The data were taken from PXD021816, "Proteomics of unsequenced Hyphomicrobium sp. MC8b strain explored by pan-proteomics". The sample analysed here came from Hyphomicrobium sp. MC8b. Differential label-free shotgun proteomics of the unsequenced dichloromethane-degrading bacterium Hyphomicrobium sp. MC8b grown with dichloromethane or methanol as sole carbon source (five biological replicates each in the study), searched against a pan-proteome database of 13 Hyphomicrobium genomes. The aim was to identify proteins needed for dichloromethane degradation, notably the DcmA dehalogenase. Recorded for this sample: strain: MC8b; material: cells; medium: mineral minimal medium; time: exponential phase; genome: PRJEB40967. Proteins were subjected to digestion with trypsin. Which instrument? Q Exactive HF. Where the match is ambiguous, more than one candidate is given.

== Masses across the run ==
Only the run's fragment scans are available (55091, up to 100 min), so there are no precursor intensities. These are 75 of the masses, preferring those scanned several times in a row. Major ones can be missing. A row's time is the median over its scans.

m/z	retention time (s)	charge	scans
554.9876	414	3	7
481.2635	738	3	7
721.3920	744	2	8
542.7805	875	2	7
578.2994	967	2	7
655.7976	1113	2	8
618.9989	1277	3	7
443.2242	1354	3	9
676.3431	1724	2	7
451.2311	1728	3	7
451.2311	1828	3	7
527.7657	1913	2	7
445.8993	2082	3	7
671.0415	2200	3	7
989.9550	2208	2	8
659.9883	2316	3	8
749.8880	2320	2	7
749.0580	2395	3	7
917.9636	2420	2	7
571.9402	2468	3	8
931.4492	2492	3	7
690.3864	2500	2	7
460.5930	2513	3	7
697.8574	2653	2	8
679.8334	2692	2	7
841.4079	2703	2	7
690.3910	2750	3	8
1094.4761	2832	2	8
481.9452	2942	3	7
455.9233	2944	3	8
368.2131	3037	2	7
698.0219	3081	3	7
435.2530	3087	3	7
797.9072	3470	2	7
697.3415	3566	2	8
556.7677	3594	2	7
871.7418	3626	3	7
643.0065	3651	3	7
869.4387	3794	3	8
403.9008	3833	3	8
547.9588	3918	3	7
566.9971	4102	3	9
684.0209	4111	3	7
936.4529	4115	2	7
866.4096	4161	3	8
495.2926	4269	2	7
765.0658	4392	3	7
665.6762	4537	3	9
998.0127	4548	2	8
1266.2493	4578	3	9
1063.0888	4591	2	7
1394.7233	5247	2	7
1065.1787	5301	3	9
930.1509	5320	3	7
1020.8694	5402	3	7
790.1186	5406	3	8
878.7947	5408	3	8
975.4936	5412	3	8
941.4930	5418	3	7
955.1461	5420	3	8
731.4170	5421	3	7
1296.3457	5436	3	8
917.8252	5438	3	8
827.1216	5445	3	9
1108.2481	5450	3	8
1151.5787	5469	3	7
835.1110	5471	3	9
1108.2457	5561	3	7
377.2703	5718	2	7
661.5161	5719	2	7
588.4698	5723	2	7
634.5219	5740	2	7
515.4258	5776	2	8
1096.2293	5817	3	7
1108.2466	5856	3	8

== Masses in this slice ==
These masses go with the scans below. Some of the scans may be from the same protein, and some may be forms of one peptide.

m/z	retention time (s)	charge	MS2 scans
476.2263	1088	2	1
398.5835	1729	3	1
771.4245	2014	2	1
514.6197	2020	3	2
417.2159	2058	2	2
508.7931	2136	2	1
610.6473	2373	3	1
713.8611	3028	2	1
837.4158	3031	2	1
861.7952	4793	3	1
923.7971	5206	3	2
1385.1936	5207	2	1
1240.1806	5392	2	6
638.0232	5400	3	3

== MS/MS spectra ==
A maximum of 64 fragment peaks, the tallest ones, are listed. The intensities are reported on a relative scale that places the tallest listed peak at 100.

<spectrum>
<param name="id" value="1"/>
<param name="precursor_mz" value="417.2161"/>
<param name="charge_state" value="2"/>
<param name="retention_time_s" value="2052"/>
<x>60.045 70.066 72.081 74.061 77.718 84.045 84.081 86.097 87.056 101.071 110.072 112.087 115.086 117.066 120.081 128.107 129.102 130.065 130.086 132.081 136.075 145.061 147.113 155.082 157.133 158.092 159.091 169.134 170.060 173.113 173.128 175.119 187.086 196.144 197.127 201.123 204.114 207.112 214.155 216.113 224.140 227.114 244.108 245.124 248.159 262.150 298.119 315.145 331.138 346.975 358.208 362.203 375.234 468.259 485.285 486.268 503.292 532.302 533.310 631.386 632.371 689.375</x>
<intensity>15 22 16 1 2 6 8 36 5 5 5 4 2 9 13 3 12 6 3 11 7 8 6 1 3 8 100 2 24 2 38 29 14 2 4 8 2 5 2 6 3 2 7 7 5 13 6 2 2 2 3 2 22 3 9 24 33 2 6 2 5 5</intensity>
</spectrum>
Suggested sequence: SGWQLSR
Assignment confidence: very strong
Protein: Peptidyl-dipeptidase Dcp (SAMN04488557_3270, A0A1I7NSJ6, Hyphomicrobium facile)
Explained peaks: W immonium = 159.091 | int. LS-CO = 173.128 | L/I immonium = 86.097 | y4+ = 503.292 | y1+ = 175.119 | y4-NH3+ = 486.268 | y3+ = 375.234 | a1+ = 60.045 | y2+ = 262.150 | a2+ = 117.066 | y4-H2O+ = 485.285 | y1-NH3+ = 158.092 | int. LS = 201.123 | b2+ = 145.061 | y2-NH3+ = 245.124 | int. GW = 244.108 | int. GW-CO = 216.113 | Q-NH3 immonium = 84.045 | Q immonium = 101.071 | y5+ = 689.375 | R-NH3 immonium = 112.087 | y3-NH3+ = 358.208 | b3+ = 331.138 | int. WQ = 315.145

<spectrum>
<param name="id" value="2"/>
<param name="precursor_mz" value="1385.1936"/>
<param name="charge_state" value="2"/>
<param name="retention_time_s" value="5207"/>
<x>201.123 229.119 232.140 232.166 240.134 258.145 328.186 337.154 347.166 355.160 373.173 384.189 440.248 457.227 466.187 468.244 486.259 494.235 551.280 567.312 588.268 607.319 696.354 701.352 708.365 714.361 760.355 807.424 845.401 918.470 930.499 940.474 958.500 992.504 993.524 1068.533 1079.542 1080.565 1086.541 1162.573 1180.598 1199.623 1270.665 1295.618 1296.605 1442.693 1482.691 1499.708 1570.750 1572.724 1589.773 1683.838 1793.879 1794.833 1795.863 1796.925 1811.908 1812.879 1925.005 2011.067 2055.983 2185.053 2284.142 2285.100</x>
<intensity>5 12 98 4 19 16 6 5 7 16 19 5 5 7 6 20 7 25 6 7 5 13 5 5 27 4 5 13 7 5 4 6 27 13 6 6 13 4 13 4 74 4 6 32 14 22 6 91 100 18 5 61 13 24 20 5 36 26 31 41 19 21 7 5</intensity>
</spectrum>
Suggested sequence: EKDIVEMLQLAGFDTSGQVTLFDGR
Assignment confidence: very strong
Explained peaks: y15+ = 1570.750 | y2+ = 232.140 | y14+ = 1499.708 | y11+ = 1180.598 | y16+ = 1683.838 | y17+ = 1811.908 | y12+ = 1295.618 | y18+ = 1925.005 | y6+ = 708.365 | b8+ = 958.500 | y4+ = 494.235 | y17-NH3+ = 1794.833 | y13+ = 1442.693 | y20+ = 2185.053 | b4-H2O+ = 468.244 | b3+ = 373.173 | b2-H2O+ = 240.134 | y19+ = 2055.983 | b2+ = 258.145 | b3-H2O+ = 355.160 | y10+ = 1079.542 | b9+ = 1086.541 | y5+ = 607.319 | y9+ = 992.504 | y7+ = 807.424 | y17-H2O+ = 1793.879 | int. DI = 229.119 | b5-H2O+ = 567.312 | b4+ = 486.259 | int. DIVE = 457.227 | y3+ = 347.166 | y21+ = 2284.142 | b7+ = 845.401 | b11+ = 1270.665 | int. DIV = 328.186 | y14-NH3+ = 1482.691 | b8-H2O+ = 940.474 | b9-H2O+ = 1068.533 | int. VT = 201.123 | b14+ = 1589.773 | b6-H2O+ = 696.354 | y8-NH3+ = 918.470 | b10+ = 1199.623 | a8+ = 930.499 | b6+ = 714.361 | y11-H2O+ = 1162.573

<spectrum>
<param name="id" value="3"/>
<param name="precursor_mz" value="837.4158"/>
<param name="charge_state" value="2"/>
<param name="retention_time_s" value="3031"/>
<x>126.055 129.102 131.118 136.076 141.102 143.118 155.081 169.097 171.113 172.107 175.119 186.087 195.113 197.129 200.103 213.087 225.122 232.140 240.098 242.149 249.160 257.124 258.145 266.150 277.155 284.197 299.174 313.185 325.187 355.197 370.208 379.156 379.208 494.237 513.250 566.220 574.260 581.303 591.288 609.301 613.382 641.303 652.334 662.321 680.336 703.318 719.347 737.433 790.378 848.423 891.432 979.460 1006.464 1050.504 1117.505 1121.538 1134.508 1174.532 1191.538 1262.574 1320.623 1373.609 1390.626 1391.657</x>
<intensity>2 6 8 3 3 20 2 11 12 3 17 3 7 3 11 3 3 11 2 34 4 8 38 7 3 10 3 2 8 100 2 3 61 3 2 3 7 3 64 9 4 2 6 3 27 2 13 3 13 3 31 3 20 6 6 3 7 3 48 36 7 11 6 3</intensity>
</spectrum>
Suggested sequence: GIIQAGQDTAQPDFGR
Assignment confidence: very strong
Protein: prephenate dehydrogenase (SAMN04488557_2753, A0A1I7NQ07, Hyphomicrobium facile)
Explained peaks: y5+ = 591.288 | y3+ = 379.208 | y11+ = 1191.538 | y12+ = 1262.574 | int. IQ = 242.149 | y8+ = 891.432 | y9+ = 1006.464 | a2+ = 143.118 | y1+ = 175.119 | y6+ = 719.347 | y7+ = 790.378 | b2+ = 171.113 | y2+ = 232.140 | int. QA = 200.103 | y13-NH3+ = 1373.609 | b3+ = 284.197 | int. QAG = 257.124 | y5-NH3+ = 574.260 | y10+ = 1134.508 | y13+ = 1390.626 | int. QA-CO = 172.107 | int. PD = 213.087 | y4+ = 494.237 | int. GQ = 186.087 | int. IQA = 313.185 | int. IQAG = 370.208

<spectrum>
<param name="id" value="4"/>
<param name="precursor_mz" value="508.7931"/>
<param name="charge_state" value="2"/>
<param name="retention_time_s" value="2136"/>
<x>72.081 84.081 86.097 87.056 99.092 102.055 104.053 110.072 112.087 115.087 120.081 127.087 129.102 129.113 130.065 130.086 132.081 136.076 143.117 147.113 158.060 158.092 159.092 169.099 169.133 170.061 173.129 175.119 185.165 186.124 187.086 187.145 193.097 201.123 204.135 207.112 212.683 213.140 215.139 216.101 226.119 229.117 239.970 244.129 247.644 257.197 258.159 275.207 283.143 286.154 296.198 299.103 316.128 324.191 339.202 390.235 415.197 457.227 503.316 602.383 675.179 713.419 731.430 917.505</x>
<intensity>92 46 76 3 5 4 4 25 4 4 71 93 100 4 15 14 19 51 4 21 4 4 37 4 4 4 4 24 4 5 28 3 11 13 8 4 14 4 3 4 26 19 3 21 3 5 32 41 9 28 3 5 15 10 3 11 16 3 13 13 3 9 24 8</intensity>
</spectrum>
Suggested sequence: VWEVLDKK
Assignment confidence: very strong
Protein: Peptidyl-dipeptidase Dcp (SAMN04488557_3270, A0A1I7NSJ6, Hyphomicrobium facile)
Explained peaks: y1-H2O+ = 129.102 | V immonium = 72.081 | L/I immonium = 86.097 | K-NH3 immonium = 84.081 | y2+ = 275.207 | W immonium = 159.092 | a2+ = 258.159 | b2+ = 286.154 | y6+ = 731.430 | y1+ = 147.113 | b3+ = 415.197 | y1-NH3+ = 130.086 | y4+ = 503.316 | y5+ = 602.383 | y3+ = 390.235 | y6-H2O+ = 713.419 | y7+ = 917.505 | y2-H2O+ = 257.197 | E immonium = 102.055 | int. EVLD = 457.227

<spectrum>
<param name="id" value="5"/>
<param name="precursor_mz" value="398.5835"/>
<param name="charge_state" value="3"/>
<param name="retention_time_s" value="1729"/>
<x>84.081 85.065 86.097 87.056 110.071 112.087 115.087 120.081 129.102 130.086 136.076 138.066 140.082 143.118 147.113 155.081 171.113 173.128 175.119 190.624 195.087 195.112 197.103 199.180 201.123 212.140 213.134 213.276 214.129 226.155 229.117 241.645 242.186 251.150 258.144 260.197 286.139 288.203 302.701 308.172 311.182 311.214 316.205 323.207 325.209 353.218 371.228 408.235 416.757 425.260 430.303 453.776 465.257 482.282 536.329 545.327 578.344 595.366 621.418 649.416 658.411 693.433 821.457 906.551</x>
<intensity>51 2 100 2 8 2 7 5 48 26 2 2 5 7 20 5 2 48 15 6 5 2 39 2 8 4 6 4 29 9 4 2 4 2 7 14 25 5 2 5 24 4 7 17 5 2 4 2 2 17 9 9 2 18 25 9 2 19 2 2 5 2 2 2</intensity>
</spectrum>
Suggested sequence: GRPPKIDGLLK
Assignment confidence: very strong
Protein: Peptidyl-dipeptidase Dcp (SAMN04488557_3270, A0A1I7NSJ6, Hyphomicrobium facile)
Explained peaks: L/I immonium = 86.097 | K-NH3 immonium = 84.081 | y1-H2O+ = 129.102 | b2-NH3+ = 197.103 | b2+ = 214.129 | y1-NH3+ = 130.086 | int. IDG = 286.139 | b5+ = 536.329 | b3+ = 311.182 | y1+ = 147.113 | int. PPK = 323.207 | y2+ = 260.197 | y5+ = 545.327 | int. PK = 226.155 | y4+ = 430.303 | int. ID-CO = 201.123 | b6-H2O++ = 316.205 | int. GL-CO = 143.118 | b6++ = 325.209 | y6+ = 658.411 | y2-H2O+ = 242.186 | int. ID = 229.117 | R-NH3 immonium = 112.087 | int. GL = 171.113 | a6+ = 621.418 | b6+ = 649.416 | b4+ = 408.235 | b8+ = 821.457 | int. PP = 195.112

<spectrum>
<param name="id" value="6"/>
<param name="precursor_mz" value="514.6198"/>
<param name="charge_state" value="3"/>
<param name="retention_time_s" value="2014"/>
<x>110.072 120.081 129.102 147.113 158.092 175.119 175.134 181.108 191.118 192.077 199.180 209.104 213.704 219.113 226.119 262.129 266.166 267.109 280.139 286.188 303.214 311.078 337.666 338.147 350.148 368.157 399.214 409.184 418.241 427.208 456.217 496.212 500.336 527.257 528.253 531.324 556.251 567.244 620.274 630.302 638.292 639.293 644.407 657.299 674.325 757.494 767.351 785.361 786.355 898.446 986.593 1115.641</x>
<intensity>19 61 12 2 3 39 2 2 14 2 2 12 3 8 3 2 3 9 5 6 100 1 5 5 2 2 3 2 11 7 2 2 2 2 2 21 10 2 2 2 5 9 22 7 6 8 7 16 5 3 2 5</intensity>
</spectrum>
Suggested sequence: FAAHETQILLDKR
Assignment confidence: very strong
Protein: Peptidyl-dipeptidase Dcp (SAMN04488557_3270, A0A1I7NSJ6, Hyphomicrobium facile)
Explained peaks: y2+ = 303.214 | F immonium = 120.081 | y1+ = 175.119 | y5+ = 644.407 | y4+ = 531.324 | H immonium = 110.072 | b7+ = 785.361 | a2+ = 191.118 | int. AH = 209.104 | y3+ = 418.241 | b5+ = 556.251 | int. HE = 267.109 | b6-H2O+ = 639.293 | b2+ = 219.113 | y6+ = 757.494 | b7-H2O+ = 767.351 | b6+ = 657.299 | b4+ = 427.208 | y2-NH3+ = 286.188 | int. AHE = 338.147 | int. AAH = 280.139 | y9+ = 1115.641 | a4+ = 399.214 | y4++ = 266.166 | b8+ = 898.446 | y1-NH3+ = 158.092 | y8+ = 986.593 | int. HETQ = 496.212 | int. AH-CO = 181.108 | int. HET-H2O = 350.148 | a5+ = 528.253 | int. AAHE = 409.184 | int. HET = 368.157

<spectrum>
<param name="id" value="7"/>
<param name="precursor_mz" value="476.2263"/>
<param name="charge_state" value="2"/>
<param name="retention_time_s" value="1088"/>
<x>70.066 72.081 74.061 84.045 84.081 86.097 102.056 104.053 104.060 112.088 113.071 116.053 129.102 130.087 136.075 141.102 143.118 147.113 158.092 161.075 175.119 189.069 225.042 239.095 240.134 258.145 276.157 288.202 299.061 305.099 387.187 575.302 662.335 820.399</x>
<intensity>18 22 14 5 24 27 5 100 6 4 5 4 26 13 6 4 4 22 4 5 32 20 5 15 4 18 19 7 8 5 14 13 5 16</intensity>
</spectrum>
Suggested sequence: MGTSGLEEK
Assignment confidence: very strong
Protein: Phosphoribosyl-ATP pyrophosphatase (hisE, A0A1I7NSE1, Hyphomicrobium facile)
Explained peaks: M immonium = 104.053 | L/I immonium = 86.097 | y1-H2O+ = 129.102 | K-NH3 immonium = 84.081 | y1+ = 147.113 | b2+ = 189.069 | y2+ = 276.157 | y2-H2O+ = 258.145 | y8+ = 820.399 | y3-H2O+ = 387.187 | T immonium = 74.061 | y5+ = 575.302 | y1-NH3+ = 130.087 | E immonium = 102.056 | E-H2O immonium = 84.045 | a2+ = 161.075 | y6+ = 662.335

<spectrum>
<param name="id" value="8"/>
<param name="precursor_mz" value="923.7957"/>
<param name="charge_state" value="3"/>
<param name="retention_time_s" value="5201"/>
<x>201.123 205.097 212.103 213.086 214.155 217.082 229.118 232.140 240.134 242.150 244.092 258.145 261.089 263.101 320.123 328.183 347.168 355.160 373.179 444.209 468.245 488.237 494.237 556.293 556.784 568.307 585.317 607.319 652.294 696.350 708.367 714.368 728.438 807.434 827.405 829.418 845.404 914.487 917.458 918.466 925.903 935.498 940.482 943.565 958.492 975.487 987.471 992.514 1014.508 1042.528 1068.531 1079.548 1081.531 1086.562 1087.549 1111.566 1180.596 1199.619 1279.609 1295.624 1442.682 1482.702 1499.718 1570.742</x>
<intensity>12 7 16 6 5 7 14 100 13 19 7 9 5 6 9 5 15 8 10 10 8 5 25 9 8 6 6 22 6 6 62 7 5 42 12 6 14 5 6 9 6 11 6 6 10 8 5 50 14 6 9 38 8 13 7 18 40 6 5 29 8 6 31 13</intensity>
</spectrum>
Same neutral mass as scan 2, in a different charge state and at about the same time. Recurring here: scan 2's y7+, y9+, y10+, y11+, y12+, y13+, y14+ and y15+.
Suggested sequence: EKDIVEMLQLAGFDTSGQVTLFDGR
Assignment confidence: very strong
Explained peaks: y2+ = 232.140 | y6+ = 708.367 | y9+ = 992.514 | y7+ = 807.434 | y11+ = 1180.596 | y10+ = 1079.548 | y14+ = 1499.718 | y12+ = 1295.624 | y4+ = 494.237 | y5+ = 607.319 | int. LQ = 242.150 | y3+ = 347.168 | b7+ = 845.404 | int. DI = 229.118 | b2-H2O+ = 240.134 | b9+ = 1086.562 | y15+ = 1570.742 | b7-H2O+ = 827.405 | int. VT = 201.123 | y8+ = 935.498 | b8+ = 958.492 | b2+ = 258.145 | y8-NH3+ = 918.466 | b9-H2O+ = 1068.531 | int. GFD = 320.123 | b3-H2O+ = 355.160 | y9-NH3+ = 975.487 | y8++ = 468.245 | y13+ = 1442.682 | b6+ = 714.368 | int. DT = 217.082 | int. GF = 205.097 | b6-H2O+ = 696.350 | b10+ = 1199.619 | b5+ = 585.317 | int. FD = 263.101 | b5-NH3+ = 568.307 | y14-NH3+ = 1482.702 | b8-H2O+ = 940.482 | int. EM = 261.089 | int. LQ-CO = 214.155

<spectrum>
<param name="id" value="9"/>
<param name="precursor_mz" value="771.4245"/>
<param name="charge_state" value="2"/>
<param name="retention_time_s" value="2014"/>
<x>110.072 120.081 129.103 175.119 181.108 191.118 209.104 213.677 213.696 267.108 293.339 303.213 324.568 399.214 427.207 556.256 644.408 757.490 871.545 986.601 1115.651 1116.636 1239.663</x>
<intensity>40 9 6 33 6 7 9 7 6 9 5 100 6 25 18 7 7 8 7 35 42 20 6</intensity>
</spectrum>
The same neutral mass as scan 6, in a different charge state and at about the same time. The peaks in common include scan 6's b4+, b5+, y1+, y2+, y5+, y6+, y8+ and y9+.
Suggested sequence: FAAHETQILLDKR
Assignment confidence: very strong
Protein: Peptidyl-dipeptidase Dcp (SAMN04488557_3270, A0A1I7NSJ6, Hyphomicrobium facile)
Explained peaks: y2+ = 303.213 | y9+ = 1115.651 | H immonium = 110.072 | y8+ = 986.601 | y1+ = 175.119 | a4+ = 399.214 | b4+ = 427.207 | int. HE = 267.108 | F immonium = 120.081 | int. AH = 209.104 | y6+ = 757.490 | y5+ = 644.408 | a2+ = 191.118 | b5+ = 556.256 | int. AH-CO = 181.108

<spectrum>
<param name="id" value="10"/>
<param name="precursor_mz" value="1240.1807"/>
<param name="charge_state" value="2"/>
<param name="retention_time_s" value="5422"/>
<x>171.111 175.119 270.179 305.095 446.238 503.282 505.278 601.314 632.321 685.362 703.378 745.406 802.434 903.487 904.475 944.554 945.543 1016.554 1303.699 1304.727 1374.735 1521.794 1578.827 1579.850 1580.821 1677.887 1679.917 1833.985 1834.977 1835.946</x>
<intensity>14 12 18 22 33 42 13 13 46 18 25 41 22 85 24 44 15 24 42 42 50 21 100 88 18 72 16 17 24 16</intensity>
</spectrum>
Suggested sequence: unassigned

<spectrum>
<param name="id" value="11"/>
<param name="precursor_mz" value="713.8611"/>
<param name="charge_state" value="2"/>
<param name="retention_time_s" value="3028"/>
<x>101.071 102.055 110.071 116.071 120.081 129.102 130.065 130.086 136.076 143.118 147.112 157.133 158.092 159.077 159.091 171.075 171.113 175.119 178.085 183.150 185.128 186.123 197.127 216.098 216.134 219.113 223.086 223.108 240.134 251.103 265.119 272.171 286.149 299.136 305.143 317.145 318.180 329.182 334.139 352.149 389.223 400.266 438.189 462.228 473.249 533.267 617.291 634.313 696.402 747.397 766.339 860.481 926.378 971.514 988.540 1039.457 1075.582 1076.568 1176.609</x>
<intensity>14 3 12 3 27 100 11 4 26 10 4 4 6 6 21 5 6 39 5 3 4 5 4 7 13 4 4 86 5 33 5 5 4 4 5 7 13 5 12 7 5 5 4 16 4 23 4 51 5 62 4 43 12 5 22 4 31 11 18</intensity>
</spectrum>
Suggested sequence: SYTSQLLTAGTER
Assignment confidence: very strong
Protein: Phosphoribosyl-ATP pyrophosphatase (hisE, A0A1I7NSE1, Hyphomicrobium facile)
Explained peaks: a2+ = 223.108 | y7+ = 747.397 | y6+ = 634.313 | y8+ = 860.481 | y1+ = 175.119 | b2+ = 251.103 | Y immonium = 136.076 | y5+ = 533.267 | y9+ = 988.540 | y11+ = 1176.609 | y4+ = 462.228 | Q immonium = 101.071 | b3-H2O+ = 334.139 | int. SQ = 216.098 | int. TSQ = 317.145 | b3+ = 352.149 | y1-NH3+ = 158.092 | int. GT = 159.077 | y9-NH3+ = 971.514 | int. SQL = 329.182 | int. YT = 265.119 | y6-NH3+ = 617.291 | int. TSQ-H2O = 299.136 | y2-H2O+ = 286.149 | E immonium = 102.055

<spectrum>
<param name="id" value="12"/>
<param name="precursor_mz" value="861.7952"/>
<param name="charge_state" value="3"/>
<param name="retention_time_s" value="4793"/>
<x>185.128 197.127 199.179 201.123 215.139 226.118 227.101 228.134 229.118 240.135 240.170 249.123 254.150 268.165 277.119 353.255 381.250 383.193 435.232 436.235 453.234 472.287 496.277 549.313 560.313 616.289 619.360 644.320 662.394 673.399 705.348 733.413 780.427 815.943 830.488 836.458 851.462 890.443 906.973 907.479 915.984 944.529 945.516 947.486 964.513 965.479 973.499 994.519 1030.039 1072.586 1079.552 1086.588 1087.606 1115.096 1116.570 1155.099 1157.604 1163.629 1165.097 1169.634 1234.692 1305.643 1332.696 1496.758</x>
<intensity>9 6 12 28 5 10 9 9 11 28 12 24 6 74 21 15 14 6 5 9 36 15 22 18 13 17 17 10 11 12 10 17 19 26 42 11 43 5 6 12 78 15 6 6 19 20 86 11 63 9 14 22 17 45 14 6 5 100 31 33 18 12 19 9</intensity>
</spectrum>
Suggested sequence: no confident match

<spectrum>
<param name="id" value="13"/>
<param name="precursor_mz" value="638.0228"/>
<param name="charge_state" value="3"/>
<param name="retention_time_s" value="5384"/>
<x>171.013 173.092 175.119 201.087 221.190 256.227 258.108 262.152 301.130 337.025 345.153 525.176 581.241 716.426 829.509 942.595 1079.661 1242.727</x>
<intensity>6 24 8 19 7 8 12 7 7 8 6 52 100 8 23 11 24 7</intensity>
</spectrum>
Suggested sequence: AEAADVLYHLLVLLESR
Assignment confidence: very strong
Protein: Phosphoribosyl-ATP pyrophosphatase (hisE, A0A1I7NSE1, Hyphomicrobium facile)
Explained peaks: y9+ = 1079.661 | a2+ = 173.092 | y7+ = 829.509 | b2+ = 201.087 | int. AAD = 258.108 | y8+ = 942.595 | y1+ = 175.119 | y6+ = 716.426 | y2+ = 262.152 | y10+ = 1242.727

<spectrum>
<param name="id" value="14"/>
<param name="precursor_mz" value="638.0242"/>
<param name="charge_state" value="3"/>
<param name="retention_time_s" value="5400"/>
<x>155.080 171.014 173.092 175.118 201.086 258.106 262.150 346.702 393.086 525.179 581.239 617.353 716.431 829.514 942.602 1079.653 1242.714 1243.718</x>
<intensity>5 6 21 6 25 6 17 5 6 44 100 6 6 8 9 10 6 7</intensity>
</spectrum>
Same precursor as scan 13 and at about the same time. Shared peaks include scan 13's b2+, y1+, y2+, y6+, y7+, y8+, y9+ and y10+.
Suggested sequence: AEAADVLYHLLVLLESR
Assignment confidence: very strong
Protein: Phosphoribosyl-ATP pyrophosphatase (hisE, A0A1I7NSE1, Hyphomicrobium facile)
Explained peaks: b2+ = 201.086 | a2+ = 173.092 | y2+ = 262.150 | y9+ = 1079.653 | y8+ = 942.602 | y7+ = 829.514 | y10+ 13C = 1243.718 | y6+ = 716.431 | y10+ = 1242.714 | int. AAD = 258.106 | y5+ = 617.353 | y1+ = 175.118

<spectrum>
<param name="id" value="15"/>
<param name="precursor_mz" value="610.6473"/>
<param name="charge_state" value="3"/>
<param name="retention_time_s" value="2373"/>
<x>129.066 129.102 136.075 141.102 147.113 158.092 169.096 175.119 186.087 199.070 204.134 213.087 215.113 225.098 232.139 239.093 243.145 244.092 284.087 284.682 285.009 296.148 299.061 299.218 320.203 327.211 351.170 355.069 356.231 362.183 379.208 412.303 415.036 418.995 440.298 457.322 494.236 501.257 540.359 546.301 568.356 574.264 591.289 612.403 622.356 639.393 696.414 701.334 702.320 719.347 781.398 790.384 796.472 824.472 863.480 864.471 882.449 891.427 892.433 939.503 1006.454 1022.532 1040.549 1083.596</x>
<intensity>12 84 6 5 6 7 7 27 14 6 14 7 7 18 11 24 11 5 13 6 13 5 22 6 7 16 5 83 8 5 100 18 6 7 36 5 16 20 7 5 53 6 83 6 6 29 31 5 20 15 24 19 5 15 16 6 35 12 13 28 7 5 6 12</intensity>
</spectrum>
Against scan 3, this peptide measures about 156.10 Da heavier. Shared peaks include that scan's y2+, y3+, y4+, y5+, y6+, y7+, y8+ and y9+. Shifted by that mass: that scan's b2+ to 327.211 (b3+ here), b3+ to 440.298 (b4+ here).
Suggested sequence: RGIIQAGQDTAQPDFGR
Assignment confidence: very strong
Protein: prephenate dehydrogenase (SAMN04488557_2753, A0A1I7NQ07, Hyphomicrobium facile)
Explained peaks: y3+ = 379.208 | y5+ = 591.289 | b5+ = 568.356 | b4+ = 440.298 | b7+ = 696.414 | b6+ = 639.393 | b9+ = 939.503 | y1+ = 175.119 | y6-NH3+ = 702.320 | y7+ = 790.384 | a4+ = 412.303 | b3+ = 327.211 | y4+ = 494.236 | y6+ = 719.347 | b8+ = 824.472 | int. GQ = 186.087 | y8+ 13C = 892.433 | y8+ = 891.427 | int. AG = 129.066 | y2+ = 232.139 | int. PD = 213.087 | a5+ = 540.359 | y9+ = 1006.454 | y1-NH3+ = 158.092 | y2-NH3+ = 215.113 | b6++ = 320.203 | a3+ = 299.218 | b5++ = 284.682 | y5-NH3+ = 574.264 | b10+ = 1040.549 | y5++ = 296.148 | y6-H2O++ = 351.170 | int. QD = 244.092 | b10-H2O+ = 1022.532 | y6-H2O+ = 701.334 | y3-NH3+ = 362.183

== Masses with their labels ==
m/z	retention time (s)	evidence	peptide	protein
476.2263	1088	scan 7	MGTSGLEEK	hisE
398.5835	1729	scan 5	GRPPKIDGLLK	Peptidyl-dipeptidase Dcp (A0A1I7NSJ6)
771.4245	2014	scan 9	FAAHETQILLDKR	Peptidyl-dipeptidase Dcp (A0A1I7NSJ6)
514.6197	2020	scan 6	FAAHETQILLDKR	Peptidyl-dipeptidase Dcp (A0A1I7NSJ6)
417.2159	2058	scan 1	SGWQLSR	Peptidyl-dipeptidase Dcp (A0A1I7NSJ6)
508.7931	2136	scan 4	VWEVLDKK	Peptidyl-dipeptidase Dcp (A0A1I7NSJ6)
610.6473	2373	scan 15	RGIIQAGQDTAQPDFGR	prephenate dehydrogenase (A0A1I7NQ07)
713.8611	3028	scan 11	SYTSQLLTAGTER	hisE
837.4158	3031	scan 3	GIIQAGQDTAQPDFGR	prephenate dehydrogenase (A0A1I7NQ07)
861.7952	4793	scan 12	unassigned	-
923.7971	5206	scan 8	EKDIVEMLQLAGFDTSGQVTLFDGR	-
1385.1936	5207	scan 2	EKDIVEMLQLAGFDTSGQVTLFDGR	-
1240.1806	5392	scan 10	unassigned	-
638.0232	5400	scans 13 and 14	AEAADVLYHLLVLLESR	hisE

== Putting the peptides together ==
- Scans 1, 4, 5, 6 and 9: 4 peptides of Peptidyl-dipeptidase Dcp (SAMN04488557_3270, A0A1I7NSJ6, Hyphomicrobium facile). These scans cover residues 78-84, 112-124, 409-416 and 676-686 of its 692 residues.
- Scans 3 and 15: 2 peptides of prephenate dehydrogenase (SAMN04488557_2753, A0A1I7NQ07, Hyphomicrobium facile). These scans cover residues 300-316 of its 326 residues.
- Scans 7, 11, 13 and 14: 3 peptides of Phosphoribosyl-ATP pyrophosphatase (hisE, A0A1I7NSE1, Hyphomicrobium facile). These scans cover residues 25-37, 63-79 and 94-102 of its 110 residues.